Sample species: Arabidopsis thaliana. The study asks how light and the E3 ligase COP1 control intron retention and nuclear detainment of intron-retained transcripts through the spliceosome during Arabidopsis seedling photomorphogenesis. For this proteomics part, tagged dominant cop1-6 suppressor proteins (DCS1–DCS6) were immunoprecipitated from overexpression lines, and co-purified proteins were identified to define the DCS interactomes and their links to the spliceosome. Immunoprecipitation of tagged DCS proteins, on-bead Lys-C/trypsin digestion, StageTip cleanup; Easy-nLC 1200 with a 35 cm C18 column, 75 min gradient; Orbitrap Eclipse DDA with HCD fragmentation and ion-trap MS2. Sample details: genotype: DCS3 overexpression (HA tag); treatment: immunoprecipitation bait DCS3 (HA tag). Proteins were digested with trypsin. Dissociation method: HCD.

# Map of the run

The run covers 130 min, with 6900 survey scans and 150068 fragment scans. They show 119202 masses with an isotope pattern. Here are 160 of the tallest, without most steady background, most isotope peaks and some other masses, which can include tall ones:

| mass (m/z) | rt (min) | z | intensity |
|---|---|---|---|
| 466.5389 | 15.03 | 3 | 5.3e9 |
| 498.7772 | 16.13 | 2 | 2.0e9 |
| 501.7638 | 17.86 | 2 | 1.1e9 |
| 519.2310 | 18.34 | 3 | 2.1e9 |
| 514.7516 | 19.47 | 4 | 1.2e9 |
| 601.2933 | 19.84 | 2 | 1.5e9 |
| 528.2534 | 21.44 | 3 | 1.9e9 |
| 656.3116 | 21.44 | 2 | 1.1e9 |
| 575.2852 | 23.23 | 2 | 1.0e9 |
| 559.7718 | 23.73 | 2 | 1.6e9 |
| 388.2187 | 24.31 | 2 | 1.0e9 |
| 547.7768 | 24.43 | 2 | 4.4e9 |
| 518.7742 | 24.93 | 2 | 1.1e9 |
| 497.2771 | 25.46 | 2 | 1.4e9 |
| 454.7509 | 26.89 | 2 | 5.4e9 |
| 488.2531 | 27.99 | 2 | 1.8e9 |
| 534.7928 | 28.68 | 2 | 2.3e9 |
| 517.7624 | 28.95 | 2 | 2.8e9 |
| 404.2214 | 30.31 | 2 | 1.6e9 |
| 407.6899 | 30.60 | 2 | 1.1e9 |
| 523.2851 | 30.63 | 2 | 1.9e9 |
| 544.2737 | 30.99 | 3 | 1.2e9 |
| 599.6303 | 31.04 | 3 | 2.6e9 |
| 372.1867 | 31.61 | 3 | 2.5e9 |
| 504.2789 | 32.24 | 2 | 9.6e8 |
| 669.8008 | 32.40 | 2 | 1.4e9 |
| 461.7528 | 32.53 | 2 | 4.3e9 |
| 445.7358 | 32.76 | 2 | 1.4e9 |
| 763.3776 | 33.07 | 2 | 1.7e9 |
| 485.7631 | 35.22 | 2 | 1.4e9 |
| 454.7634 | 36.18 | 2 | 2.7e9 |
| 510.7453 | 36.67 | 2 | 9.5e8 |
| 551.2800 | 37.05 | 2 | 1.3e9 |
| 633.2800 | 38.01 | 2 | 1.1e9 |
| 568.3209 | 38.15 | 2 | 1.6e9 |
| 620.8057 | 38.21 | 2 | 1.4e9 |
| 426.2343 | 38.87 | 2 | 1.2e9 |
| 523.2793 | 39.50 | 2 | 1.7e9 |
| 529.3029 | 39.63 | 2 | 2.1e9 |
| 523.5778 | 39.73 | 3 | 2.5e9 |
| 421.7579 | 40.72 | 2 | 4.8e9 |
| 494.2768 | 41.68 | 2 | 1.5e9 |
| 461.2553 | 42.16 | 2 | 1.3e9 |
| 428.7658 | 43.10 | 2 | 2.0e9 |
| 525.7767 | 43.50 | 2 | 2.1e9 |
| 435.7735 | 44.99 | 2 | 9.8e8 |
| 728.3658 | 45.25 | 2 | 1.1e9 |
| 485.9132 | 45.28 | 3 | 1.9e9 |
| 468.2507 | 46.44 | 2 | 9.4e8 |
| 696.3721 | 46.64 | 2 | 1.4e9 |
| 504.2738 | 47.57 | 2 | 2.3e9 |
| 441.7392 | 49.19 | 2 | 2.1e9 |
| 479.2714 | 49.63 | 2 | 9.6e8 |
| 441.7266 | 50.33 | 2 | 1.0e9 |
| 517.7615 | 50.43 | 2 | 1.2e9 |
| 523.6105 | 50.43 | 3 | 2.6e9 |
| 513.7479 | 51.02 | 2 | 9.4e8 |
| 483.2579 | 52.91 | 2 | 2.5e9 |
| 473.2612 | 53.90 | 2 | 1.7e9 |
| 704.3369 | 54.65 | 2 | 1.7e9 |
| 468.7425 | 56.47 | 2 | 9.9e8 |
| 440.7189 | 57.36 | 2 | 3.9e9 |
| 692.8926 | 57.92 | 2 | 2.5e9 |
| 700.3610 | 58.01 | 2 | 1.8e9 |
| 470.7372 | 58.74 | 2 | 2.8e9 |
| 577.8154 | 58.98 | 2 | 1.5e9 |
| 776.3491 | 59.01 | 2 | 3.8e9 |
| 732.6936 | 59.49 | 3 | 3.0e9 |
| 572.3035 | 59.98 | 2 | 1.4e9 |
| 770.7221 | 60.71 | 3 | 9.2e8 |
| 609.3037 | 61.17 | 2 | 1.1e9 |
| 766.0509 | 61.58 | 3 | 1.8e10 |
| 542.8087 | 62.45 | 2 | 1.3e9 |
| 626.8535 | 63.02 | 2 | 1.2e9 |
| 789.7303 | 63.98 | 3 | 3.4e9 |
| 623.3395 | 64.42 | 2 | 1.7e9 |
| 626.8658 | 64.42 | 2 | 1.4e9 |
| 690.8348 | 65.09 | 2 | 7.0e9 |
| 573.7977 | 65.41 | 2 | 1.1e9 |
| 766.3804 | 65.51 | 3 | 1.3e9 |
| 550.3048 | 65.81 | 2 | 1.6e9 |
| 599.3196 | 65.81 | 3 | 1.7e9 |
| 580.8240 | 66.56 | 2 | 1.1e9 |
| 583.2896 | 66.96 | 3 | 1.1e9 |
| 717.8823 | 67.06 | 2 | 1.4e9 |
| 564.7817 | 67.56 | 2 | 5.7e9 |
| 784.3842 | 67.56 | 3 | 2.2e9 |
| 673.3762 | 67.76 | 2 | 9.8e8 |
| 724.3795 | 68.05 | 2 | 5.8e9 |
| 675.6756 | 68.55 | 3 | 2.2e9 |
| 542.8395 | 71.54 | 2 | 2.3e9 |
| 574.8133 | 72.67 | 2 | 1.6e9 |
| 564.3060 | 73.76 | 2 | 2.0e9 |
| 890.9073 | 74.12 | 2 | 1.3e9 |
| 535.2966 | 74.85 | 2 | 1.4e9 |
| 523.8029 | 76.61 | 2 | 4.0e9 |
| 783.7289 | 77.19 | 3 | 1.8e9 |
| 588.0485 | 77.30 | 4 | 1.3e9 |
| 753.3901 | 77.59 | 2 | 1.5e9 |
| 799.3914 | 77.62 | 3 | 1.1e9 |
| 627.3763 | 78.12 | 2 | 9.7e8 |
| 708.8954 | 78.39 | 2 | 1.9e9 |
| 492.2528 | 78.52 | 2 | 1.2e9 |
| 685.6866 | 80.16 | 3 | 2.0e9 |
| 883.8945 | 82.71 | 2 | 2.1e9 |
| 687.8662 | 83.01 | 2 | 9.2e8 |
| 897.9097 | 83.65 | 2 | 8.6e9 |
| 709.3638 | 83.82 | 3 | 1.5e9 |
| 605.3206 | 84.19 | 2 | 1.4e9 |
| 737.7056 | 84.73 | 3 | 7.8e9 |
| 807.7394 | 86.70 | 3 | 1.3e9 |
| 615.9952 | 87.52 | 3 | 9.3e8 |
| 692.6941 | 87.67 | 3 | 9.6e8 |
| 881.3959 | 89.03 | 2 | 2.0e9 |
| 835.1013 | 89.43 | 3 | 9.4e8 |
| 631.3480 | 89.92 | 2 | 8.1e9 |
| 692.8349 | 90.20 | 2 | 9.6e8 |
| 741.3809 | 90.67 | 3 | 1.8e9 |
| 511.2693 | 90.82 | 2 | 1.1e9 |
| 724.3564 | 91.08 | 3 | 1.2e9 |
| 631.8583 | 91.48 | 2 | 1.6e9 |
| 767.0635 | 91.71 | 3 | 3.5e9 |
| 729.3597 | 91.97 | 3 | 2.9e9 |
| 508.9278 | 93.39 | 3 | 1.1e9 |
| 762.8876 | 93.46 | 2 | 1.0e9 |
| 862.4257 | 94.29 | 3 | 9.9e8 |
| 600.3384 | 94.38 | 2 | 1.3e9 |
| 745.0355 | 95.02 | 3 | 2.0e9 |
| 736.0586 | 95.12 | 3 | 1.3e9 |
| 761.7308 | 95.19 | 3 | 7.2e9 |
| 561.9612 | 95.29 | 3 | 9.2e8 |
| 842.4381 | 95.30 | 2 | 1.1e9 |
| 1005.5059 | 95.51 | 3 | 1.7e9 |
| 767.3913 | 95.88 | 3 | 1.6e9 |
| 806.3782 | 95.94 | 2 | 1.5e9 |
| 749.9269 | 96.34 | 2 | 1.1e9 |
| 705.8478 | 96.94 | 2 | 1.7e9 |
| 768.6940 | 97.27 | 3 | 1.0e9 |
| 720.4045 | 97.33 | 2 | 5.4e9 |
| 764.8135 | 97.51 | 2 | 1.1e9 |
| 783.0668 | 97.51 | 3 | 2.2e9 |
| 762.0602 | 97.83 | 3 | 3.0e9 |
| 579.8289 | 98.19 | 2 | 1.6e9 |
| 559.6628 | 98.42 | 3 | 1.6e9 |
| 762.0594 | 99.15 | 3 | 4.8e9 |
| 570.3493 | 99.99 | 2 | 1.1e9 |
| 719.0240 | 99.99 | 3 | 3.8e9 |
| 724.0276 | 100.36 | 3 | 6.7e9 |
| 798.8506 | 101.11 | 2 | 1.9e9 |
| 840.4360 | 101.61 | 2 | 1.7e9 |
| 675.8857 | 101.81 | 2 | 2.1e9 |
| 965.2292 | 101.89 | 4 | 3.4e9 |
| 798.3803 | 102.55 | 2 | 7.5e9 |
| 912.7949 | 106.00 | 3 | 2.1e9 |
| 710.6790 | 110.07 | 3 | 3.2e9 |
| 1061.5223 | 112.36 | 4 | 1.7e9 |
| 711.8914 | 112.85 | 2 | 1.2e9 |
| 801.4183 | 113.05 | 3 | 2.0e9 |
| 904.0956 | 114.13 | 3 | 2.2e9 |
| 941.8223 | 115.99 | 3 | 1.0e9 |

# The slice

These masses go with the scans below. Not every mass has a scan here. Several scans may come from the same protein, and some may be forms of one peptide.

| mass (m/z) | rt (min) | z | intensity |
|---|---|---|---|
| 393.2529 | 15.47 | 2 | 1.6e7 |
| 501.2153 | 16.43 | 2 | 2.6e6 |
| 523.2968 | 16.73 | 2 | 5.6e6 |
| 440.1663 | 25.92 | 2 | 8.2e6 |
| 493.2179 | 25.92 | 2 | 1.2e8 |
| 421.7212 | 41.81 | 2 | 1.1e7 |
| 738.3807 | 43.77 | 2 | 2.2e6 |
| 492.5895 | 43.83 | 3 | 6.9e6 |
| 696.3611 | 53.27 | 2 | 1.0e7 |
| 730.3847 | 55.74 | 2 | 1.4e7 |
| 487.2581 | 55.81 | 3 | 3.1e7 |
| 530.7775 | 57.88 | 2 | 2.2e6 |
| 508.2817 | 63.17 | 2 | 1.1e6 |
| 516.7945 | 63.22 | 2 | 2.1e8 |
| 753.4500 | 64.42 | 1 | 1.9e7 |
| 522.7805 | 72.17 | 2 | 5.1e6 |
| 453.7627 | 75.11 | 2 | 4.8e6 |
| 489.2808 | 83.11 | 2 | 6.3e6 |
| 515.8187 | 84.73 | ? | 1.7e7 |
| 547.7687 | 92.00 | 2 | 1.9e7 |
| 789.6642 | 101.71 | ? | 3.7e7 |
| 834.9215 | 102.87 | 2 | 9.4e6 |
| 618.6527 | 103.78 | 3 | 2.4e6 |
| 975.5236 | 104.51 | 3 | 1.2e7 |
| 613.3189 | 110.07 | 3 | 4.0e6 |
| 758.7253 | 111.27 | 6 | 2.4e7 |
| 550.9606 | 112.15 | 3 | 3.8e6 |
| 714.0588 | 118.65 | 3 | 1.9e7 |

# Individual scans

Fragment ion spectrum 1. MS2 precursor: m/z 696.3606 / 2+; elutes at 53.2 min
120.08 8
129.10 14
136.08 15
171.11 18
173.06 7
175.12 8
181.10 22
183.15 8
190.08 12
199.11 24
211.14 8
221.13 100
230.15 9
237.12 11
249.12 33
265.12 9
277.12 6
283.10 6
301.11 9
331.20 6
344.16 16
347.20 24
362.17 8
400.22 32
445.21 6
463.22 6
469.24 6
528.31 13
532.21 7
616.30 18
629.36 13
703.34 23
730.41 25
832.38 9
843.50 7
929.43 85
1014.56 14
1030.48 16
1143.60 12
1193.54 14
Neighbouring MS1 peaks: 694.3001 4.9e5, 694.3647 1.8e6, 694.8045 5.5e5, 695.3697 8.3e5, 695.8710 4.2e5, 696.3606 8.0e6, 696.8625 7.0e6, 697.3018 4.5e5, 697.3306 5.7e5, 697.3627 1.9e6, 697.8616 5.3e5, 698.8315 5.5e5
Sequence: TFEGNLTTKPING
Confidence: 99%
Peak annotations: 120.08 is imm(F), 173.06 is y2-17, 183.15 is int(PI-28), 190.08 is y2, 211.14 is int(PI), 221.13 is a2, 230.15 is int(TK), 249.12 is b2, 277.12 is int(FE), 283.10 is int(EGN-18), 301.11 is int(EGN), 331.20 is int(TTK), 400.22 is y4, 528.31 is y5, 532.21 is b5-17, 629.36 is y6, 730.41 is y7, 843.50 is y8, 1014.56 is y10, 1143.60 is y11

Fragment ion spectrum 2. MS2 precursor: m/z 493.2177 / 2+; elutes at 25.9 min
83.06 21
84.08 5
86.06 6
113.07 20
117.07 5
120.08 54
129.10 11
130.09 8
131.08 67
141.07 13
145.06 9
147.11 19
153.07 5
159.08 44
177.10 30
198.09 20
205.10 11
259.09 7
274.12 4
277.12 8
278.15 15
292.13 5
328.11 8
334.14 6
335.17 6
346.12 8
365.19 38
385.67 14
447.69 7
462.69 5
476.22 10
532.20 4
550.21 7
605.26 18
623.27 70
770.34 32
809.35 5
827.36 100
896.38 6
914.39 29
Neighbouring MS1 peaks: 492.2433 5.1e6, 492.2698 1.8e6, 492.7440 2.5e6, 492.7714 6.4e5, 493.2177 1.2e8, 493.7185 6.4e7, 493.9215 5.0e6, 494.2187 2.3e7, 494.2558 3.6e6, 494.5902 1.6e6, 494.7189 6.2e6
Sequence: ASGFEESMK
Confidence: 99%
Peak annotations: 84.08 is imm(K-17), 117.07 is int(SG-28), 120.08 is imm(F), 129.10 is y1-18, 130.09 is y1-17, 131.08 is a2, 141.07 is b2-18, 145.06 is int(SG), 147.11 is y1, 159.08 is b2, 177.10 is int(GF-28), 198.09 is b3-18, 205.10 is int(GF), 259.09 is int(EE), 274.12 is int(SGF-18), 277.12 is int(FE), 278.15 is y2, 292.13 is int(SGF), 328.11 is int(EES-18), 334.14 is int(GFE), 346.12 is int(EES), 365.19 is y3, 385.67 is y6(2+), 476.22 is y4-18, 605.26 is y5-18, 623.27 is y5, 770.34 is y6, 809.35 is y7-18, 827.36 is y7, 896.38 is y8-18, 914.39 is y8

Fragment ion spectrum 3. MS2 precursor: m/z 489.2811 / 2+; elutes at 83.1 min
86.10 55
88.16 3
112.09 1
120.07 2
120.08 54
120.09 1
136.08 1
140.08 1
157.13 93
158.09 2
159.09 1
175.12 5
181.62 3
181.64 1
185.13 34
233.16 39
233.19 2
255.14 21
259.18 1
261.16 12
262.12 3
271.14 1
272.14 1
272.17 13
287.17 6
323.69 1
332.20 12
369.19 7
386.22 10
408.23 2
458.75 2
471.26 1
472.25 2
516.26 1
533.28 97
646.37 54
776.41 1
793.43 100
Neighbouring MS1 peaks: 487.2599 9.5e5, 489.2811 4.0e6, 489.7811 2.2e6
Sequence: AIFIFNPR
Confidence: 99%
Peak annotations: 86.10 is imm(L/I), 112.09 is imm(R-17), 120.08 is imm(F), 157.13 is a2, 158.09 is y1-17, 175.12 is y1, 185.13 is b2, 233.16 is int(IF-28), 255.14 is y2-17, 261.16 is int(IF), 262.12 is int(FN), 272.17 is y2, 323.69 is y5(2+), 332.20 is b3, 369.19 is y3-17, 386.22 is y3, 408.23 is int(FIF), 472.25 is int(IFNP), 516.26 is y4-17, 533.28 is y4, 646.37 is y5, 776.41 is y6-17, 793.43 is y6

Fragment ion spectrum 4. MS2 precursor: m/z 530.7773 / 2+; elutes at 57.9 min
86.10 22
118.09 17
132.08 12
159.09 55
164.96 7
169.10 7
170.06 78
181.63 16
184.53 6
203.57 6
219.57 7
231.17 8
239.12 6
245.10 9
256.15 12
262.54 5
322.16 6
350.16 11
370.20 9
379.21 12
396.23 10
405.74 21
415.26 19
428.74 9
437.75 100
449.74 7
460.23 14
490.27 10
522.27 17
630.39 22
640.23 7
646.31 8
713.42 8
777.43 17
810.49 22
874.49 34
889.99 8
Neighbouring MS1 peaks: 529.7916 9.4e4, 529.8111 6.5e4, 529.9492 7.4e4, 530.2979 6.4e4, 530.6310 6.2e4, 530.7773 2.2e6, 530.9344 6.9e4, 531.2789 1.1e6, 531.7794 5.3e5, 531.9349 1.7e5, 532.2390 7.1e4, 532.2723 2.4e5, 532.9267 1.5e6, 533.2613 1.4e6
Sequence: WPM(ox)SKPSLV
Confidence: 99%
Peak annotations: 86.10 is imm(L/I), 118.09 is y1, 159.09 is imm(W), 231.17 is y2, 245.10 is int(PM(ox)), 256.15 is a2, 405.74 is y8-64(2+), 415.26 is y4, 428.74 is y8-18(2+), 437.75 is y8(2+), 460.23 is int(PM(ox)SK), 522.27 is precursor-17(2+), 630.39 is y6, 646.31 is b5, 777.43 is y7, 810.49 is y8-64, 874.49 is y8

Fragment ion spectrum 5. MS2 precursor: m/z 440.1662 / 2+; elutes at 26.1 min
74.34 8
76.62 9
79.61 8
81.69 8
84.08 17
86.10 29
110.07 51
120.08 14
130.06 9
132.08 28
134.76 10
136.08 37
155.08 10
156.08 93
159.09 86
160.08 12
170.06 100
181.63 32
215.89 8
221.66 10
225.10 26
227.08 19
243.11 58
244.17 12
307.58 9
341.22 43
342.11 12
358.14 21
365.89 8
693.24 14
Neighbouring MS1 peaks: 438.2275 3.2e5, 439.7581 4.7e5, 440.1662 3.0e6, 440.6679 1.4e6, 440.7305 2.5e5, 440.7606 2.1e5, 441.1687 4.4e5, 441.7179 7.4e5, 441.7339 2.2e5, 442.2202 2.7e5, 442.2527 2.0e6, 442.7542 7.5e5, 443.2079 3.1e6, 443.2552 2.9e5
Sequence: WGDYDSH
Confidence: 98%
Peak annotations: 110.07 is imm(H), 136.08 is imm(Y), 156.08 is y1, 159.09 is imm(W), 225.10 is y2-18, 243.11 is y2, 358.14 is y3, 693.24 is y6

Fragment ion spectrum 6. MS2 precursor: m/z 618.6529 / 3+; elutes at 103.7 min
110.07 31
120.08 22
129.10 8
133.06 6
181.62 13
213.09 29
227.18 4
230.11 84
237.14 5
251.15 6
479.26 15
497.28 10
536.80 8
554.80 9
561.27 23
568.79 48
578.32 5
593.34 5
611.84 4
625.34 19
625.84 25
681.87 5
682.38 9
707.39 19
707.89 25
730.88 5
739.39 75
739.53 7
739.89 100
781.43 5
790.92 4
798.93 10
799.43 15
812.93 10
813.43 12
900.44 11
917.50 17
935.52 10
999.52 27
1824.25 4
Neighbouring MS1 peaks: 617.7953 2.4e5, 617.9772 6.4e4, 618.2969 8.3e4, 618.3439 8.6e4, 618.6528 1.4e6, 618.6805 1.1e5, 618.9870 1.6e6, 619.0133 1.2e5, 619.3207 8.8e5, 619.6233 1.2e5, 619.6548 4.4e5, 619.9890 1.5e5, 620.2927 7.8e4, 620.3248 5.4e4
Sequence: KGM(ox)LDPLEVHLLDFPN
Confidence: 99%
Peak annotations: 110.07 is imm(H), 120.08 is imm(F), 133.06 is y1, 213.09 is y2-17, 227.18 is int(LL), 230.11 is y2, 237.14 is int(VH), 251.15 is int(HL), 479.26 is int(LEVH), 497.28 is b5-64, 561.27 is b5, 568.79 is b10(2+), 625.34 is b11(2+), 625.84 is b11(2+) M+1, 681.87 is b12(2+), 730.88 is b13-17(2+), 739.39 is b13(2+), 739.89 is b13(2+) M+1, 812.93 is b14(2+), 813.43 is b14(2+) M+1, 900.44 is b8, 935.52 is b9-64, 999.52 is b9

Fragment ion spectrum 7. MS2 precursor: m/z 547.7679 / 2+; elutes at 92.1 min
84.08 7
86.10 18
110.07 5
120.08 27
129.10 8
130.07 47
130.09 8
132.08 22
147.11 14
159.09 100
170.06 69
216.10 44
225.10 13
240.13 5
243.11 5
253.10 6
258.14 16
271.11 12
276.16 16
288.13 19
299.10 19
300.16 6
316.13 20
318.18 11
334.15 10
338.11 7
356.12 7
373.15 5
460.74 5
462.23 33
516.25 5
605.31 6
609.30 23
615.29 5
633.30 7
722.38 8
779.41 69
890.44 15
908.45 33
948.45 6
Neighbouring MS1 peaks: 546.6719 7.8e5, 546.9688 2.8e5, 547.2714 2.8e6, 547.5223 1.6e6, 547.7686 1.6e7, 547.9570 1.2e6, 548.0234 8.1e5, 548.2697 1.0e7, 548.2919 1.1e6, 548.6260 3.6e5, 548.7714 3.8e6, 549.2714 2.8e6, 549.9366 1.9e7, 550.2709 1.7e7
Sequence: WEGLFWEK
Confidence: 99%
Peak annotations: 84.08 is imm(K-17), 86.10 is imm(L/I), 120.08 is imm(F), 129.10 is y1-18, 130.09 is y1-17, 147.11 is y1, 159.09 is imm(W), 258.14 is y2-18, 276.16 is y2, 288.13 is a2, 300.16 is int(EGL), 316.13 is b2, 318.18 is int(GLF), 334.15 is int(FW), 373.15 is b3, 462.23 is y3, 605.31 is a5, 609.30 is y4, 615.29 is b5-18, 633.30 is b5, 722.38 is y5, 779.41 is y6, 890.44 is y7-18, 908.45 is y7

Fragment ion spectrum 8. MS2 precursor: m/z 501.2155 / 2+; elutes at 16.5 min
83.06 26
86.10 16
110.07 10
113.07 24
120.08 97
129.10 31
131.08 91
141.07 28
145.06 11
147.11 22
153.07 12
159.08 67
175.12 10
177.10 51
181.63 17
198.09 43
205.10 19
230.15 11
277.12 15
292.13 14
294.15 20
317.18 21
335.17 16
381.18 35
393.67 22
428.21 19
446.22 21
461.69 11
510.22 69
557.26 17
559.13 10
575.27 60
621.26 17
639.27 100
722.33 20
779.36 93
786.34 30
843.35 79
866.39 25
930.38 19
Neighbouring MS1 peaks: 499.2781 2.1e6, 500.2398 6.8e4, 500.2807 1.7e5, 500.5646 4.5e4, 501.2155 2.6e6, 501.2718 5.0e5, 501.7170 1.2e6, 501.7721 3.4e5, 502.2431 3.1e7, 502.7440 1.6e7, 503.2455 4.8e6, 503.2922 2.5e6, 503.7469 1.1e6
Relative to scan 2, the neutral mass is about 16.00 Da heavier. Recurring here: scan 2's b2 and y1. Moved by the same mass, divided by the ion's charge: scan 2's y2 to 294.15, y3 to 381.18, y5 to 639.27, y6 to 786.34, y6(2+) to 393.67.
Sequence: ASGFEESM(ox)K
Confidence: 99%
Peak annotations: 120.08 is imm(F), 129.10 is y1-18, 131.08 is a2, 141.07 is b2-18, 145.06 is int(SG), 147.11 is y1, 159.08 is b2, 177.10 is int(GF-28), 198.09 is b3-18, 205.10 is int(GF), 230.15 is y2-64, 277.12 is int(FE), 292.13 is int(SGF), 294.15 is y2, 317.18 is y3-64, 381.18 is y3, 393.67 is y6(2+), 446.22 is y4-64, 510.22 is y4, 575.27 is y5-64, 639.27 is y5, 722.33 is y6-64, 779.36 is y7-64, 786.34 is y6, 843.35 is y7, 866.39 is y8-64, 930.38 is y8

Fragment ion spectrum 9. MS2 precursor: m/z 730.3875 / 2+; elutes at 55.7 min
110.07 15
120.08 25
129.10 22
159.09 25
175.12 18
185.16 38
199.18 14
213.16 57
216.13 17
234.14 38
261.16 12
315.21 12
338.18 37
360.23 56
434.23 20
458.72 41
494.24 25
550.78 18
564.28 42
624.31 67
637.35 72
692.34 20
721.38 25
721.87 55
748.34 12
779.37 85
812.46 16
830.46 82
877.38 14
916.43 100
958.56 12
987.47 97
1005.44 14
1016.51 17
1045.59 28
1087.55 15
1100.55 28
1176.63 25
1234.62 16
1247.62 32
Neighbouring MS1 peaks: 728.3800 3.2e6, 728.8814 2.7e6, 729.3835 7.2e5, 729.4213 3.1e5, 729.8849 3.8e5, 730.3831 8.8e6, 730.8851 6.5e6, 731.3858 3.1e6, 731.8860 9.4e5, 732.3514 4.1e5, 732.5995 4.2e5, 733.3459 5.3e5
Sequence: WPMSKPSVIAESK
Confidence: 85%
Other candidates: something else 15%
Peak annotations: 129.10 is y1-18, 159.09 is imm(W), 216.13 is y2-18, 234.14 is y2, 434.23 is y4, 637.35 is y12(2+), 721.38 is precursor-18(2+), 721.87 is precursor-17(2+), 812.46 is y8-18, 830.46 is y8, 958.56 is y9, 1045.59 is y10, 1176.63 is y11

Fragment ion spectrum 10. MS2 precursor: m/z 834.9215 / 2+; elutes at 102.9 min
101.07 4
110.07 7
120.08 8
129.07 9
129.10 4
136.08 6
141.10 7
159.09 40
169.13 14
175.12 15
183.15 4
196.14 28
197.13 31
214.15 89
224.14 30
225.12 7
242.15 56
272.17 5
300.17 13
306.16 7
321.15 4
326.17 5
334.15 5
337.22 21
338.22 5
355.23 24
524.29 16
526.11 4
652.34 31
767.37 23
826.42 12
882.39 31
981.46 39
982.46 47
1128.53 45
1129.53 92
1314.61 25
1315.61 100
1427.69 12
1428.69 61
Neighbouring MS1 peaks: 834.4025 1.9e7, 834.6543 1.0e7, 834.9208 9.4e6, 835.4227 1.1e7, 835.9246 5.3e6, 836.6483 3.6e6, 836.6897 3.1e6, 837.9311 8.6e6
Sequence: QIIWFVDDTNVYR
Confidence: 99%
Peak annotations: 101.07 is a1, 120.08 is imm(F), 136.08 is imm(Y), 159.09 is imm(W), 175.12 is y1, 214.15 is a2, 224.14 is b2-18, 225.12 is b2-17, 242.15 is b2, 272.17 is int(IW-28), 300.17 is int(IW), 306.16 is int(WF-28), 321.15 is y2-17, 334.15 is int(WF), 337.22 is b3-18, 355.23 is b3, 524.29 is b4-17, 652.34 is y5, 767.37 is y6, 882.39 is y7, 981.46 is y8, 982.46 is y8 M+1, 1128.53 is y9, 1314.61 is y10, 1427.69 is y11

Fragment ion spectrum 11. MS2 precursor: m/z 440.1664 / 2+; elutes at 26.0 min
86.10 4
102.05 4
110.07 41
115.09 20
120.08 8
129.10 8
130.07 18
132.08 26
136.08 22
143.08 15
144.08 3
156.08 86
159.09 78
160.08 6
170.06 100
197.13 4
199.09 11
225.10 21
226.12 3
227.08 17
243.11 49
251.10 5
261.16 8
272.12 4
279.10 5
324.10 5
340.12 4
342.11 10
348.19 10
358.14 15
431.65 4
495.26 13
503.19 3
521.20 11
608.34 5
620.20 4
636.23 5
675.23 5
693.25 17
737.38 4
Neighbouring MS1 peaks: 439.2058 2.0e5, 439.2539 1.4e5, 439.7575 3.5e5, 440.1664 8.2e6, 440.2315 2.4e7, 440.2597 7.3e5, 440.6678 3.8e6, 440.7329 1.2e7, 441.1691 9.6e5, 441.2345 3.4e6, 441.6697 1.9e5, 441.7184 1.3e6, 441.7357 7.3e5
Same precursor as scan 5 and at about the same time. The peaks in common include scan 5's y1, y2, y3 and y6.
Sequence: WGDYDSH
Confidence: 99%
Peak annotations: 110.07 is imm(H), 136.08 is imm(Y), 156.08 is y1, 159.09 is imm(W), 225.10 is y2-18, 243.11 is y2, 251.10 is int(DY-28), 279.10 is int(DY), 340.12 is y3-18, 358.14 is y3, 431.65 is precursor-17(2+), 503.19 is y4-18, 521.20 is y4, 636.23 is y5, 675.23 is y6-18, 693.25 is y6

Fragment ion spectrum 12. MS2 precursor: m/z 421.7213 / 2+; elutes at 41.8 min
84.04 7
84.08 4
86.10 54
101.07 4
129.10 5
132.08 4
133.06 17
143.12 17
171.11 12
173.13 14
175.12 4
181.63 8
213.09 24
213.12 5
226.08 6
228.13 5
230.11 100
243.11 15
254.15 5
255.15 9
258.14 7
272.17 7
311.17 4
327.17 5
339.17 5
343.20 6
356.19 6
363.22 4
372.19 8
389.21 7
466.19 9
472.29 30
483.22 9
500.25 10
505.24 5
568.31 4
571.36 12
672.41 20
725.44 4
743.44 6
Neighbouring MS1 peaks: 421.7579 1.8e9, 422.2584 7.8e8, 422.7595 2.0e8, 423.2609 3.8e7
Sequence: SGLNQIPN
Confidence: 99%
Peak annotations: 84.04 is imm(Q-17), 86.10 is imm(L/I), 101.07 is imm(Q), 133.06 is y1, 143.12 is int(GL-28), 171.11 is int(GL), 213.09 is y2-17, 228.13 is int(LN), 230.11 is y2, 243.11 is int(NQ), 258.14 is b3, 343.20 is y3, 356.19 is int(LNQ), 372.19 is b4, 483.22 is b5-17, 500.25 is b5

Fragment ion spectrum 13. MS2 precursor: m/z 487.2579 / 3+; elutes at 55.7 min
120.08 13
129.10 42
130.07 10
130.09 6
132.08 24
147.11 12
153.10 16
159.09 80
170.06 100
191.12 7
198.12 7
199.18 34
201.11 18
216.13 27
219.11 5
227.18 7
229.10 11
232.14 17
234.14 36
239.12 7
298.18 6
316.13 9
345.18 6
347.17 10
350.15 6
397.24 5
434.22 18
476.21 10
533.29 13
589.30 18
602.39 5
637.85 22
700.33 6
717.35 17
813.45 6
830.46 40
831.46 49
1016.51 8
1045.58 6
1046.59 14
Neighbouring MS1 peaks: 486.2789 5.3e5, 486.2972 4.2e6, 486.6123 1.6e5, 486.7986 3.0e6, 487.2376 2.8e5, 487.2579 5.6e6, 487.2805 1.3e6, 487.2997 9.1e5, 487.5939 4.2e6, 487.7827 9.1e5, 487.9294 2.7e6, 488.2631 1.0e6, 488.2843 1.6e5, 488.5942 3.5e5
Sequence: WPMSKPSLVAESK
Confidence: 65%
Other candidates: WPMSKPSVIAESK 35%
Another sequence also explains some of the peaks.
Peak annotations under the best match: 129.10 is y1-18, 130.09 is y1-17, 147.11 is y1, 159.09 is imm(W), 216.13 is y2-18, 234.14 is y2, 298.18 is int(PSL), 316.13 is int(PMS), 345.18 is y3-18, 397.24 is int(PSLV), 434.22 is y4, 533.29 is y5, 830.46 is y8, 1045.58 is y10

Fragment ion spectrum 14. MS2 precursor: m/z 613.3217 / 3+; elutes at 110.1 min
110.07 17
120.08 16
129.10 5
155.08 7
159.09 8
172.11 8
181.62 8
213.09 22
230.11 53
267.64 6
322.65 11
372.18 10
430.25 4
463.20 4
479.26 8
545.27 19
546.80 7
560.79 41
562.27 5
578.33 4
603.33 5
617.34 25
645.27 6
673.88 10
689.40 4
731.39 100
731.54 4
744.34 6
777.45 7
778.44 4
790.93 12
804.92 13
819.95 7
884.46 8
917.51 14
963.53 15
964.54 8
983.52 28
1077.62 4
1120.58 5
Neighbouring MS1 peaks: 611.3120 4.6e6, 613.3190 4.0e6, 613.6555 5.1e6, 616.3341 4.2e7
Compared with scan 6, this peptide measures about 15.99 Da lighter. The peaks in common include that scan's y2. Moved by the same mass, divided by the ion's charge: that scan's b5 to 545.27, b8 to 884.46, b9 to 983.52, b10(2+) to 560.79, b11(2+) to 617.34.
Sequence: KGMLDPLEVHLLDFPN
Confidence: 99%
Peak annotations: 110.07 is imm(H), 120.08 is imm(F), 213.09 is y2-17, 230.11 is y2, 479.26 is int(LEVH), 545.27 is b5, 560.79 is b10(2+), 617.34 is b11(2+), 673.88 is b12(2+), 689.40 is int(PLEVHL), 731.39 is b13(2+), 804.92 is b14(2+), 884.46 is b8, 983.52 is b9, 1120.58 is b10

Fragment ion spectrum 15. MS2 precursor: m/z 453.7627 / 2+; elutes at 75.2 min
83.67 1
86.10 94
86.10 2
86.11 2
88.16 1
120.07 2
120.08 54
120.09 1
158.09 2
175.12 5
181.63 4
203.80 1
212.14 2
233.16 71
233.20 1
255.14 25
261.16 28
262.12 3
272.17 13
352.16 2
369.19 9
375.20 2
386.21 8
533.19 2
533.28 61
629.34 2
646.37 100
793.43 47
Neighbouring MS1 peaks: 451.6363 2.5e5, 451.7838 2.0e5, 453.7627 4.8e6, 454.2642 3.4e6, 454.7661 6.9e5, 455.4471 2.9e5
Compared with scan 3, this peptide measures about 71.04 Da lighter. The peaks in common include scan 3's y1, y2, y3, y4, y5 and y6. Shifted by that mass: that scan's b3 to 261.16 (b2 here).
Sequence: IFIFNPR
Confidence: 99%
Peak annotations: 86.10 is imm(L/I), 120.08 is imm(F), 158.09 is y1-17, 175.12 is y1, 233.16 is a2, 255.14 is y2-17, 261.16 is b2, 262.12 is int(FN), 272.17 is y2, 369.19 is y3-17, 375.20 is int(IFN), 386.21 is y3, 533.28 is y4, 629.34 is y5-17, 646.37 is y5, 793.43 is y6

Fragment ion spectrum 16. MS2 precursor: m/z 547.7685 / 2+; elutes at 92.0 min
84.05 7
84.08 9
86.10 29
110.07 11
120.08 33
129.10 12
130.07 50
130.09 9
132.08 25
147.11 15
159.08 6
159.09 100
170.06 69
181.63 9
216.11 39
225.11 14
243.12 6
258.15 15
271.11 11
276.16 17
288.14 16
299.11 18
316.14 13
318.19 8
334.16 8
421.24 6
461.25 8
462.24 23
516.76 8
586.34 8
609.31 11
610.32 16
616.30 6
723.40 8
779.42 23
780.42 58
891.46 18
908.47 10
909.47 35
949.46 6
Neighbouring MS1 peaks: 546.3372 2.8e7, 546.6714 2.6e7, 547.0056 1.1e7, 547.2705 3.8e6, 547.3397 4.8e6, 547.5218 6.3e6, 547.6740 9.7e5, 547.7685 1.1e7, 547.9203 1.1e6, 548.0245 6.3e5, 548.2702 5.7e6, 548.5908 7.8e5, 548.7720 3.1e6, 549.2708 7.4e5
The same precursor as scan 7 and at about the same time. The peaks in common include that scan's b2, y1, y2, y3, y4, y6 and y7.
Sequence: WEGLFWEK
Confidence: 99%
Peak annotations: 84.05 is imm(E-18), 84.08 is imm(K-17), 86.10 is imm(L/I), 120.08 is imm(F), 129.10 is y1-18, 130.09 is y1-17, 147.11 is y1, 159.09 is imm(W), 258.15 is y2-18, 276.16 is y2, 288.14 is a2, 316.14 is b2, 318.19 is int(GLF), 462.24 is y3, 609.31 is y4, 779.42 is y6, 908.47 is y7

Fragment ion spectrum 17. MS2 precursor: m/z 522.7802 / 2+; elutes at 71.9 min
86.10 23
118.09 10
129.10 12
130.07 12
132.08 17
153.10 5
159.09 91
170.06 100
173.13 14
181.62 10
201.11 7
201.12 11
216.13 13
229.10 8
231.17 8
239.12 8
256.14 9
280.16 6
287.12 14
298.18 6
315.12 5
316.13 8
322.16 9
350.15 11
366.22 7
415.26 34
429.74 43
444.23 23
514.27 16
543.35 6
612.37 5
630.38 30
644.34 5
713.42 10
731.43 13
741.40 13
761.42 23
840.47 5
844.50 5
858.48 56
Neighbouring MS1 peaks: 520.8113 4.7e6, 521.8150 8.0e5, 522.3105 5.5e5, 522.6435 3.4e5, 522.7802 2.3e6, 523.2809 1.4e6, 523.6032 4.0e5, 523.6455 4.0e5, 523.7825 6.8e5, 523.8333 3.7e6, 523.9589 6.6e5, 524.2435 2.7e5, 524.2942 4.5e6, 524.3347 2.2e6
Against scan 4, this peptide measures about 15.99 Da lighter. Recurring here: scan 4's y1, y2, y4 and y6. Moved by the same mass, divided by the ion's charge: scan 4's y7 to 761.42, y8 to 858.48, y8(2+) to 429.74.
Sequence: WPMSKPSLV
Confidence: 99%
Peak annotations: 86.10 is imm(L/I), 118.09 is y1, 159.09 is imm(W), 173.13 is int(SL-28), 201.11 is int(PM-28), 201.12 is int(SL), 216.13 is int(SK), 229.10 is int(PM), 231.17 is y2, 256.14 is a2, 280.16 is int(PSL-18), 298.18 is int(PSL), 316.13 is int(PMS), 415.26 is y4, 429.74 is y8(2+), 444.23 is int(PMSK), 514.27 is precursor-17(2+), 543.35 is y5, 612.37 is y6-18, 630.38 is y6, 761.42 is y7, 840.47 is y8-18, 858.48 is y8

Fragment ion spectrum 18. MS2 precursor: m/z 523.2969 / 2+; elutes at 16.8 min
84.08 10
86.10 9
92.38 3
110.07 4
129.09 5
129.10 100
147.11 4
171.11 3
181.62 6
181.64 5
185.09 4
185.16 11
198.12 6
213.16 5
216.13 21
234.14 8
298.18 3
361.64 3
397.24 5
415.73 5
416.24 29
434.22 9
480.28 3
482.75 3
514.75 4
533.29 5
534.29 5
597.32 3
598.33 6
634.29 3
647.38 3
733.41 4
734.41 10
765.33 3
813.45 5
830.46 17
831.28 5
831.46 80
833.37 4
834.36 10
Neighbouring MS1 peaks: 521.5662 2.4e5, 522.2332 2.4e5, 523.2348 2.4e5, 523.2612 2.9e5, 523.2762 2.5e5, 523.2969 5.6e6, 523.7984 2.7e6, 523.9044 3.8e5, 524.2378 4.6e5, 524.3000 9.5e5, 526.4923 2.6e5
Sequence: SKPSLVAESK
Confidence: 99%
Peak annotations: 84.08 is imm(K-17), 86.10 is imm(L/I), 129.10 is y1-18, 147.11 is y1, 198.12 is b2-18, 216.13 is b2, 234.14 is y2, 298.18 is b6-17(2+), 397.24 is int(PSLV), 415.73 is y8(2+), 434.22 is y4, 533.29 is y5, 597.32 is int(PSLVAE), 733.41 is y7, 830.46 is y8

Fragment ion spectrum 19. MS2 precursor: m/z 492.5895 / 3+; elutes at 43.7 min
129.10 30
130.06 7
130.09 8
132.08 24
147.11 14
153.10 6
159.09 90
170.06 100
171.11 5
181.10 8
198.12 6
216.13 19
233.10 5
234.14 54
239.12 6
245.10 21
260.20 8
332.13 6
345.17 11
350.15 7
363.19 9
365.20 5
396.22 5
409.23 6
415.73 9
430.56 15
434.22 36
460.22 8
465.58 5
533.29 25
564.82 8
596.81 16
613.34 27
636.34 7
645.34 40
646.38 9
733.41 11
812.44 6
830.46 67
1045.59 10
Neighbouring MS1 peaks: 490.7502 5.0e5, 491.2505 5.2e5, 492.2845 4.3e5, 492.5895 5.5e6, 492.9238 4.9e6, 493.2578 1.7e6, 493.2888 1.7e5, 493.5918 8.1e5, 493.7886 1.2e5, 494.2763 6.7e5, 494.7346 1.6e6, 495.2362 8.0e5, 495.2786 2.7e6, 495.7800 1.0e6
Compared with scan 4, this peptide measures about 415.21 Da heavier. Shifted by that mass, divided by the ion's charge: that scan's y1 to 533.29 (y5 here), y2 to 646.38 (y6 here), y4 to 830.46 (y8 here), y6 to 1045.59 (y10 here), y8(2+) to 645.34 (y12(2+) here).
Sequence: WPM(ox)SKPSLVAESK
Confidence: 98%
Peak annotations: 129.10 is y1-18, 130.09 is y1-17, 147.11 is y1, 159.09 is imm(W), 171.11 is int(VA), 216.13 is y2-18, 234.14 is y2, 245.10 is int(PM(ox)), 332.13 is int(PM(ox)S), 345.17 is y3-18, 363.19 is y3, 415.73 is y8(2+), 430.56 is y12(3+), 434.22 is y4, 460.22 is int(PM(ox)SK), 533.29 is y5, 564.82 is y11-64(2+), 596.81 is y11(2+), 613.34 is y12-64(2+), 636.34 is y12-18(2+), 645.34 is y12(2+), 646.38 is y6, 733.41 is y7, 812.44 is y8-18, 830.46 is y8, 1045.59 is y10

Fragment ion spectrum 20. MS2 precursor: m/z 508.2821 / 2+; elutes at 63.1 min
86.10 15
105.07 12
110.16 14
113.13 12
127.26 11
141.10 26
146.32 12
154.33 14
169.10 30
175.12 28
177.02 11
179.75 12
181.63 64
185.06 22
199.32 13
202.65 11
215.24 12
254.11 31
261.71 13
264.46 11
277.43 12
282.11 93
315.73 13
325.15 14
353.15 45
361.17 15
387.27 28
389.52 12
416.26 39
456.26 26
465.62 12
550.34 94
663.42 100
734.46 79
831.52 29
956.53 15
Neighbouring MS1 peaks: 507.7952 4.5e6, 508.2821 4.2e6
Sequence: SN(-nh3)PALYVLR
Confidence: 75%
Other candidates: something else 25%
Peak annotations: 86.10 is imm(L/I), 141.10 is int(PA-28), 169.10 is int(PA), 175.12 is y1, 185.06 is b2, 254.11 is a3, 282.11 is b3, 353.15 is b4, 387.27 is y3, 416.26 is y7(2+), 456.26 is y8-17(2+), 550.34 is y4, 663.42 is y5, 734.46 is y6, 831.52 is y7

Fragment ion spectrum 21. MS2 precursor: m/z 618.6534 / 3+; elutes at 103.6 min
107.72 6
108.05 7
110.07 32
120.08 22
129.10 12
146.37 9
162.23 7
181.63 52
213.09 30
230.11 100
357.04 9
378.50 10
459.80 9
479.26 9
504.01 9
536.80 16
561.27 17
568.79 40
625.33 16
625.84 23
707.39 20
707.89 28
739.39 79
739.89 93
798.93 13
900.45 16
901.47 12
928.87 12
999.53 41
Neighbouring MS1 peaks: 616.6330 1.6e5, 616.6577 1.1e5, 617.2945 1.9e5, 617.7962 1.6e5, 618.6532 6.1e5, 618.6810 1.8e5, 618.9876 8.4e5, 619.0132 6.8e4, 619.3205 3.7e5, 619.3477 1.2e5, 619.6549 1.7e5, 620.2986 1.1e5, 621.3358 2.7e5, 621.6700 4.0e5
Same precursor as scan 6 and at about the same time. The peaks in common include that scan's b5, b8, b9, b10(2+), b11(2+), b13(2+) and y2.
Sequence: KGM(ox)LDPLEVHLLDFPN
Confidence: 90%
Peak annotations: 110.07 is imm(H), 120.08 is imm(F), 213.09 is y2-17, 230.11 is y2, 479.26 is int(LEVH), 561.27 is b5, 568.79 is b10(2+), 625.33 is b11(2+), 739.39 is b13(2+), 739.89 is b13(2+) M+1, 900.45 is b8, 999.53 is b9

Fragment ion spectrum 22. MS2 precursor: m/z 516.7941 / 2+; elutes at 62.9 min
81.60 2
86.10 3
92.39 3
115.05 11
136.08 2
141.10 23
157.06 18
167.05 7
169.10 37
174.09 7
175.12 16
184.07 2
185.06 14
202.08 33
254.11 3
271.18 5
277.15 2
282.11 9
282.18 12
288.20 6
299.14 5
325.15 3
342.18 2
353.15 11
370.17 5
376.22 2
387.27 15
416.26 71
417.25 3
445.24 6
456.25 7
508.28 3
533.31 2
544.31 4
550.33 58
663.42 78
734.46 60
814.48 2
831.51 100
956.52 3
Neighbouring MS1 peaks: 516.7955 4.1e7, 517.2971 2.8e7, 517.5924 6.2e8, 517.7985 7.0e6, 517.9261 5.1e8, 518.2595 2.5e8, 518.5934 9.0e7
Sequence: SNPALYVLR
Confidence: 99%
Peak annotations: 86.10 is imm(L/I), 136.08 is imm(Y), 141.10 is int(PA-28), 169.10 is int(PA), 174.09 is a2, 175.12 is y1, 184.07 is b2-18, 185.06 is b2-17, 202.08 is b2, 271.18 is y2-17, 277.15 is int(LY), 282.11 is b3-17, 282.18 is int(PAL), 288.20 is y2, 299.14 is b3, 342.18 is a4, 353.15 is b4-17, 370.17 is b4, 376.22 is int(LYV), 387.27 is y3, 416.26 is y7(2+), 445.24 is int(PALY), 508.28 is precursor-17(2+), 533.31 is y4-17, 544.31 is int(PALYV), 550.33 is y4, 663.42 is y5, 734.46 is y6, 814.48 is y7-17, 831.51 is y7

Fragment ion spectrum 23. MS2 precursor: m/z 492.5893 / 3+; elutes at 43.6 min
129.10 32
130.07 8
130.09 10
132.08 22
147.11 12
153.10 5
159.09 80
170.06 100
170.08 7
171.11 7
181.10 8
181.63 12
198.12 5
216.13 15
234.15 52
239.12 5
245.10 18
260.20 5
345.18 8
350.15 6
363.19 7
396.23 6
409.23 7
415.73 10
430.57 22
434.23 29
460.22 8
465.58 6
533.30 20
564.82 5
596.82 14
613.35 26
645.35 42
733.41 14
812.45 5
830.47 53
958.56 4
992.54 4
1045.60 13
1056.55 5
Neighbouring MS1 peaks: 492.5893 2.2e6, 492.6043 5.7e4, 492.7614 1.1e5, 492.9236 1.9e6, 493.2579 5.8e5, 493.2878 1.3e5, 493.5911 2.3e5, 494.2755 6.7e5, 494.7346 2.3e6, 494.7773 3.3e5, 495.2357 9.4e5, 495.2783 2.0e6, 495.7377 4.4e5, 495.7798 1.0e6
Same precursor as scan 19 and at about the same time. Shared peaks include that scan's y5, y7, y8, y8(2+), y10, y11(2+), y12(2+) and y12(3+).
Sequence: WPM(ox)SKPSLVAESK
Confidence: 85%
Other candidates: WPM(ox)SKPSVIAESK 15%
Another sequence also explains some of the peaks.
Peak annotations under the best match: 129.10 is y1-18, 130.09 is y1-17, 147.11 is y1, 159.09 is imm(W), 171.11 is int(VA), 216.13 is y2-18, 234.15 is y2, 245.10 is int(PM(ox)), 345.18 is y3-18, 363.19 is y3, 415.73 is y8(2+), 430.57 is y12(3+), 434.23 is y4, 460.22 is int(PM(ox)SK), 533.30 is y5, 564.82 is y11-64(2+), 596.82 is y11(2+), 613.35 is y12-64(2+), 645.35 is y12(2+), 733.41 is y7, 812.45 is y8-18, 830.47 is y8, 958.56 is y9, 1045.60 is y10

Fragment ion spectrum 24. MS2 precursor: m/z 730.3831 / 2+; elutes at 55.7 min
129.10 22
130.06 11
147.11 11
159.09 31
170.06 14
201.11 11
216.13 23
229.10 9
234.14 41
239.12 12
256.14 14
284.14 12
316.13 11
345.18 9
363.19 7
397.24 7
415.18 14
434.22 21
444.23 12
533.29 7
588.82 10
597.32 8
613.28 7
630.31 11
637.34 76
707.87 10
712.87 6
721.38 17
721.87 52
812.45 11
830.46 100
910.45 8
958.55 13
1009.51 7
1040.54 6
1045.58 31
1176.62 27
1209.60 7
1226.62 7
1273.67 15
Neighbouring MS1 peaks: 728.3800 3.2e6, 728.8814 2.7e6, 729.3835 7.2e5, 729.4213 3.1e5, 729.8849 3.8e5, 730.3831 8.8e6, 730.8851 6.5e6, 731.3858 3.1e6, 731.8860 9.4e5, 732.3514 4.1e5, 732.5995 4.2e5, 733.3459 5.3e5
Against scan 23, this peptide measures about 15.99 Da lighter. Shared peaks include that scan's y1, y2, y3, y4, y5, y8, y9 and y10. Moved by the same mass, divided by the ion's charge: that scan's y11(2+) to 588.82, y12(2+) to 637.34.
Sequence: WPMSKPSLVAESK
Confidence: 98%
Peak annotations: 129.10 is y1-18, 147.11 is y1, 159.09 is imm(W), 201.11 is int(PM-28), 216.13 is y2-18, 229.10 is int(PM), 234.14 is y2, 256.14 is a2, 284.14 is b2, 316.13 is int(PMS), 345.18 is y3-18, 363.19 is y3, 397.24 is int(PSLV), 415.18 is b3, 434.22 is y4, 444.23 is int(PMSK), 533.29 is y5, 588.82 is y11(2+), 597.32 is int(PSLVAE), 613.28 is b5-17, 630.31 is b5, 637.34 is y12(2+), 721.38 is precursor-18(2+), 721.87 is precursor-17(2+), 812.45 is y8-18, 830.46 is y8, 910.45 is b8-17, 958.55 is y9, 1009.51 is b9-17, 1045.58 is y10, 1176.62 is y11, 1209.60 is b11-17, 1226.62 is b11, 1273.67 is y12

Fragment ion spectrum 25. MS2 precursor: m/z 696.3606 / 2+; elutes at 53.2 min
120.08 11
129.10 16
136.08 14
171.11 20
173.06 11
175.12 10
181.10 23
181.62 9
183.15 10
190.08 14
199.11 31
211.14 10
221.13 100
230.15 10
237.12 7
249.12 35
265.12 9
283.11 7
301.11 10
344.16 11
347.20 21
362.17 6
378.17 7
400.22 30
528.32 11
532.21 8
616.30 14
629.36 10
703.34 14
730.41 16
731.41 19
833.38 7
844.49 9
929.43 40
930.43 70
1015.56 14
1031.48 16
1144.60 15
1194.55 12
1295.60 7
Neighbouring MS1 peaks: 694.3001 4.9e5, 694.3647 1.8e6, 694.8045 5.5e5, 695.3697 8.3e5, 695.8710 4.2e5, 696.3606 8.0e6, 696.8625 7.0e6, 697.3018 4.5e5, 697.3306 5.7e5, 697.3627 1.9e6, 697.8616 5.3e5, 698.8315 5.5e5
Same precursor as scan 1 and at about the same time. The peaks in common include scan 1's b2, y2, y4, y5, y6 and y7.
Sequence: TFEGNLTTKPING
Confidence: 99%
Peak annotations: 120.08 is imm(F), 173.06 is y2-17, 190.08 is y2, 221.13 is a2, 249.12 is b2, 283.11 is int(EGN-18), 301.11 is int(EGN), 378.17 is b3, 400.22 is y4, 528.32 is y5, 629.36 is y6, 730.41 is y7

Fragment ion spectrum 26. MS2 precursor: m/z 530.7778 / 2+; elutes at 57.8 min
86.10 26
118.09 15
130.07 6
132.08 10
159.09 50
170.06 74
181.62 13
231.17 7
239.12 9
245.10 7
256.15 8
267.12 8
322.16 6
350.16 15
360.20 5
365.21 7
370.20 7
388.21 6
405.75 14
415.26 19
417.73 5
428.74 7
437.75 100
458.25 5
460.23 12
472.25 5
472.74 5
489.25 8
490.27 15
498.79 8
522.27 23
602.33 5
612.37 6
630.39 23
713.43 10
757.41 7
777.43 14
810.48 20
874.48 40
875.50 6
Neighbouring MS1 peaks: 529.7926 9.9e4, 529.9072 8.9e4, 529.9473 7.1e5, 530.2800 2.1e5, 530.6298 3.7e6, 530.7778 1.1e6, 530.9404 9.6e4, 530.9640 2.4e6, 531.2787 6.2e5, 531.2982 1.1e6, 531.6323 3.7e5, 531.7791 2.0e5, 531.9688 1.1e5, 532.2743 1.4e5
Same precursor as scan 4 and at about the same time. Recurring here: that scan's y1, y2, y4, y6, y7, y8 and y8(2+).
Sequence: WPM(ox)SKPSLV
Confidence: 99%
Peak annotations: 86.10 is imm(L/I), 118.09 is y1, 159.09 is imm(W), 231.17 is y2, 245.10 is int(PM(ox)), 256.15 is a2, 405.75 is y8-64(2+), 415.26 is y4, 428.74 is y8-18(2+), 437.75 is y8(2+), 460.23 is int(PM(ox)SK), 472.25 is b8(2+), 498.79 is precursor-64(2+), 522.27 is precursor-17(2+), 630.39 is y6, 713.43 is y7-64, 777.43 is y7, 810.48 is y8-64, 874.48 is y8

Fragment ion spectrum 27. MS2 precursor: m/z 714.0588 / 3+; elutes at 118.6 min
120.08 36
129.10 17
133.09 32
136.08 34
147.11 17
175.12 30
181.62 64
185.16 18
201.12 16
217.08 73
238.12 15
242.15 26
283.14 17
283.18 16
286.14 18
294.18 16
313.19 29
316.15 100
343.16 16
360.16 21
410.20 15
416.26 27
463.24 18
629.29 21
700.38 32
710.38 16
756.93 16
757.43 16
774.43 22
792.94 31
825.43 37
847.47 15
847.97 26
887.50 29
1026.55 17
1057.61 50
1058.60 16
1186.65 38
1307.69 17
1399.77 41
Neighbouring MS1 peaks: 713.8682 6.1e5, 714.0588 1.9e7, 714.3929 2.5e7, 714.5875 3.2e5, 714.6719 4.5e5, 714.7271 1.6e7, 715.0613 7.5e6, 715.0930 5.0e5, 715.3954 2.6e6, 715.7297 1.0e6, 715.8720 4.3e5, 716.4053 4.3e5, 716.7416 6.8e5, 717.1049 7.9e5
Sequence: TDVIQALGGVEGILEHTLFK
Confidence: 99%
Peak annotations: 120.08 is imm(F), 129.10 is y1-18, 147.11 is y1, 217.08 is b2, 242.15 is int(IQ), 286.14 is int(GVE), 294.18 is y2, 313.19 is int(IQA), 316.15 is b3, 343.16 is int(GGVE), 700.38 is y13(2+), 756.93 is y14(2+), 757.43 is y14(2+) M+1, 847.47 is y16-18(2+), 847.97 is y16-18(2+) M+1, 887.50 is y7, 1057.61 is y9, 1186.65 is y10, 1399.77 is y13

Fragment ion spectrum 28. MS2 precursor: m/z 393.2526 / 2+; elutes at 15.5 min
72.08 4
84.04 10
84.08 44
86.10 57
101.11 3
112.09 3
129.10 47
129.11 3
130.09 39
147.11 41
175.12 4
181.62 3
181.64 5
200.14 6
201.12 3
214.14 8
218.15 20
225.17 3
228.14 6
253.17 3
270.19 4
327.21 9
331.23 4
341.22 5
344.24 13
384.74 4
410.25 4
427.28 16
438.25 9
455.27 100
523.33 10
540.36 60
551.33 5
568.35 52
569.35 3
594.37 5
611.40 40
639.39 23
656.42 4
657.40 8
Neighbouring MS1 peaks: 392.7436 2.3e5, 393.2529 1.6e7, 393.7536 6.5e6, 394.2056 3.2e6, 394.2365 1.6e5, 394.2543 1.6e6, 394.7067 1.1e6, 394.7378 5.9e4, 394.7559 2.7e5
Sequence: RLGQLAK
Confidence: 90%
Peak annotations: 84.04 is imm(Q-17), 84.08 is imm(K-17), 86.10 is imm(L/I), 101.11 is imm(K), 112.09 is imm(R-17), 129.10 is y1-18, 129.11 is a1, 130.09 is y1-17, 147.11 is y1, 200.14 is y2-18, 201.12 is y2-17, 218.15 is y2, 228.14 is b4(2+), 253.17 is b2-17, 270.19 is b2, 327.21 is b3, 331.23 is y3, 384.74 is precursor-17(2+), 427.28 is a4, 438.25 is b4-17, 455.27 is b4, 540.36 is a5, 551.33 is b5-17, 568.35 is b5, 611.40 is a6, 639.39 is b6

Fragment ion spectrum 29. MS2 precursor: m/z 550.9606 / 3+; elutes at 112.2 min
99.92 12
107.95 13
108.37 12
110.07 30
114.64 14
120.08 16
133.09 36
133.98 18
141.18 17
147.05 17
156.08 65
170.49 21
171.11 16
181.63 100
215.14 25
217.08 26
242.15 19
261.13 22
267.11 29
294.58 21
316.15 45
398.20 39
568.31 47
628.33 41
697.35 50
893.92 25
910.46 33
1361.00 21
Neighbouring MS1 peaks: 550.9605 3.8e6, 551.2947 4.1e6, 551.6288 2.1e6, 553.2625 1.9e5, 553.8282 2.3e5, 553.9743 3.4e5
Against scan 27, this peptide measures about 489.29 Da lighter. Recurring here: scan 27's b2 and b3. Shifted by that mass: scan 27's y7 to 398.20 (y3 here), y9 to 568.31 (y5 here), y10 to 697.35 (y6 here), y13 to 910.46 (y9 here).
Sequence: TDVIQALGGVEGILEH
Confidence: 99%
Peak annotations: 110.07 is imm(H), 156.08 is y1, 171.11 is int(LG), 217.08 is b2, 242.15 is int(IQ), 267.11 is y2-18, 316.15 is b3, 398.20 is y3, 568.31 is y5, 628.33 is b6, 697.35 is y6, 910.46 is y9

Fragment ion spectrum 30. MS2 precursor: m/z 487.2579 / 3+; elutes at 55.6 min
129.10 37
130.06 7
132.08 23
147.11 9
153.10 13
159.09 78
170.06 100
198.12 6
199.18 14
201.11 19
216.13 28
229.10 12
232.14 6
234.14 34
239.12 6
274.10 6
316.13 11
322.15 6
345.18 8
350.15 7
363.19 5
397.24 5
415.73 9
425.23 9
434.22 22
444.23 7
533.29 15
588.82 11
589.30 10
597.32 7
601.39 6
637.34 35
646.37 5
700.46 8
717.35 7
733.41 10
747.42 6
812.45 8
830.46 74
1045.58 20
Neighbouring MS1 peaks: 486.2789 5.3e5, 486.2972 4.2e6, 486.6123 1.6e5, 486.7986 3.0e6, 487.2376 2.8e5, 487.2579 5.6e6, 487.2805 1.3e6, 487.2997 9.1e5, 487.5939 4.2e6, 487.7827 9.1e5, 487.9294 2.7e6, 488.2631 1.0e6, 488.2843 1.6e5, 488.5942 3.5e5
The same neutral mass as scan 24, in a different charge state and at about the same time. Recurring here: that scan's y2, y3, y4, y5, y8, y10, y11(2+) and y12(2+).
Sequence: WPMSKPSLVAESK
Confidence: 98%
Peak annotations: 129.10 is y1-18, 147.11 is y1, 159.09 is imm(W), 201.11 is int(PM-28), 216.13 is y2-18, 229.10 is int(PM), 234.14 is y2, 316.13 is int(PMS), 345.18 is y3-18, 363.19 is y3, 397.24 is int(PSLV), 415.73 is y8(2+), 425.23 is y12(3+), 434.22 is y4, 444.23 is int(PMSK), 533.29 is y5, 588.82 is y11(2+), 597.32 is int(PSLVAE), 637.34 is y12(2+), 646.37 is y6, 733.41 is y7, 812.45 is y8-18, 830.46 is y8, 1045.58 is y10

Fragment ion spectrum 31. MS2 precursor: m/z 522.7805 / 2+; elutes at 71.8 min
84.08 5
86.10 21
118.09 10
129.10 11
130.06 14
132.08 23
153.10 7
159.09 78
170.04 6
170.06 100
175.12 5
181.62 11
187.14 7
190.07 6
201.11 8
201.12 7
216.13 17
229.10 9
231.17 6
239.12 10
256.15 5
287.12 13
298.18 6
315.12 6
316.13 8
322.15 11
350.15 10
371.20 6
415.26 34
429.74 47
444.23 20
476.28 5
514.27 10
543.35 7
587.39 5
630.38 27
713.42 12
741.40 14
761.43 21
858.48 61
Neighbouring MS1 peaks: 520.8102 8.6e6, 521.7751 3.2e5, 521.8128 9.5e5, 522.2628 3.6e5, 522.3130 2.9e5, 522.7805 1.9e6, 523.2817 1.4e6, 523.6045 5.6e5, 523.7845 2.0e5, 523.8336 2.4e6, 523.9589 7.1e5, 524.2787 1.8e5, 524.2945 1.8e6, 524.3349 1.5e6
Same precursor as scan 17 and at about the same time. Shared peaks include scan 17's y1, y2, y4, y5, y6, y7, y8 and y8(2+).
Sequence: WPMSKPSLV
Confidence: 99%
Peak annotations: 84.08 is imm(K-17), 86.10 is imm(L/I), 118.09 is y1, 159.09 is imm(W), 201.11 is int(PM-28), 201.12 is int(SL), 216.13 is int(SK), 229.10 is int(PM), 231.17 is y2, 256.15 is a2, 298.18 is int(PSL), 316.13 is int(PMS), 415.26 is y4, 429.74 is y8(2+), 444.23 is int(PMSK), 514.27 is precursor-17(2+), 543.35 is y5, 630.38 is y6, 761.43 is y7, 858.48 is y8

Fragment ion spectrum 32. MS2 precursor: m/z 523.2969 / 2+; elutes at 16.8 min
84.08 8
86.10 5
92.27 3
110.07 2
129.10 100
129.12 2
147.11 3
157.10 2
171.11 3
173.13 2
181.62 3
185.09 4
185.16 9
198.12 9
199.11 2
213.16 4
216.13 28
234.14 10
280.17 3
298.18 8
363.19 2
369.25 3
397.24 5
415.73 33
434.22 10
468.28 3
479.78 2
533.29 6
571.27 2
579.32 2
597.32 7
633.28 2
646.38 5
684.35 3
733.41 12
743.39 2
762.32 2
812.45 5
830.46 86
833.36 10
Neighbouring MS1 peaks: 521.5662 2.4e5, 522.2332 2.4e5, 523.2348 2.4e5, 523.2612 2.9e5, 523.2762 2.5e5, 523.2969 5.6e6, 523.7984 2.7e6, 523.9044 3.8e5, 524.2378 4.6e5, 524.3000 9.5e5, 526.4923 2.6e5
The same precursor as scan 18 and at about the same time. Shared peaks include scan 18's b2, y1, y2, y4, y5, y7, y8 and y8(2+).
Sequence: SKPSLVAESK
Confidence: 99%
Peak annotations: 84.08 is imm(K-17), 86.10 is imm(L/I), 129.10 is y1-18, 147.11 is y1, 157.10 is int(PS-28), 171.11 is int(VA), 185.09 is int(PS), 185.16 is int(LV-28), 198.12 is b2-18, 199.11 is b2-17, 213.16 is int(LV), 216.13 is b2, 234.14 is y2, 298.18 is b6-17(2+), 363.19 is y3, 397.24 is int(PSLV), 415.73 is y8(2+), 434.22 is y4, 468.28 is int(PSLVA), 479.78 is y9(2+), 533.29 is y5, 597.32 is int(PSLVAE), 646.38 is y6, 733.41 is y7, 812.45 is b8, 830.46 is y8

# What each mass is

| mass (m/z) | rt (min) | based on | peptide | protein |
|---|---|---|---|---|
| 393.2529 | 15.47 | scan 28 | RLGQLAK | PRP8A (or a close relative) |
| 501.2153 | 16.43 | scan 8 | ASGFEESM(ox)K | PRP8A (or a close relative) |
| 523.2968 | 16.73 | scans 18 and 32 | SKPSLVAESK | PRP8A |
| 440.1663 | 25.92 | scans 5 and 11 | WGDYDSH | PRP8A (or a close relative) |
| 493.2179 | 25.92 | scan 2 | ASGFEESMK | PRP8A (or a close relative) |
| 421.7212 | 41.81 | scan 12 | SGLNQIPN | PRP8A (or a close relative) |
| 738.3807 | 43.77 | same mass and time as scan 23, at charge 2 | WPM(ox)SKPSLVAESK | PRP8A |
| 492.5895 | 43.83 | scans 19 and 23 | WPM(ox)SKPSLVAESK | PRP8A |
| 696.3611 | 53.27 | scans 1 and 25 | TFEGNLTTKPING | PRP8A (or a close relative) |
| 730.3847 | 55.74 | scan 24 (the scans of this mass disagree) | WPMSKPSLVAESK | PRP8A |
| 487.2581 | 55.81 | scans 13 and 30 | WPMSKPSLVAESK | PRP8A |
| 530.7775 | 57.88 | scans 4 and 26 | WPM(ox)SKPSLV | PRP8A |
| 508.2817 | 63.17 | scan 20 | SN(-nh3)PALYVLR (uncertain) | PRP8A (or a close relative), if the peptide is right |
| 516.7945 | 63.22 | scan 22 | SNPALYVLR | PRP8A (or a close relative) |
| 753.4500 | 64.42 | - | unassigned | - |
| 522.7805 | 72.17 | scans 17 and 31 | WPMSKPSLV | PRP8A |
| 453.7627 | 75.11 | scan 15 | IFIFNPR | PRP8A (or a close relative) |
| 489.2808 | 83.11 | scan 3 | AIFIFNPR | PRP8A |
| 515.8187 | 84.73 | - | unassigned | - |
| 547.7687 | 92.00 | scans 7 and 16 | WEGLFWEK | PRP8A (or a close relative) |
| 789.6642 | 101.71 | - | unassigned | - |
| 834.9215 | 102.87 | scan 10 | QIIWFVDDTNVYR | PRP8A (or a close relative) |
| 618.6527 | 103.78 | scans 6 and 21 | KGM(ox)LDPLEVHLLDFPN | PRP8A (or a close relative) |
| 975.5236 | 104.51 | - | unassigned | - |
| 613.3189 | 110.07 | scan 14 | KGMLDPLEVHLLDFPN | PRP8A (or a close relative) |
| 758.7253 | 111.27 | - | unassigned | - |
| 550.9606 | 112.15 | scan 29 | TDVIQALGGVEGILEH | PRP8A (or a close relative) |
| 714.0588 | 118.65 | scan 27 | TDVIQALGGVEGILEHTLFK | PRP8A (or a close relative) |

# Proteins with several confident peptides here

- Scans 1, 2, 3, 4, 5, 6, 7, 8, 10, 11, 12, 14, 15, 16, 17, 18, 19, 21, 22, 23, 24, 25, 26, 27, 28, 29, 30, 31 and 32: 16 peptides of Pre-mRNA-processing-splicing factor 8A (PRP8A, Q9SSD2). These scans cover residues 1496-1515, 1522-1538, 1548-1555, 1661-1673, 1692-1698, 1760-1768, 1799-1811, 1817-1837, 1856-1862 and 1890-1905 of its 2359 residues. 12 of the peptides could also come from a close relative. Scans 13 and 20 may belong here too.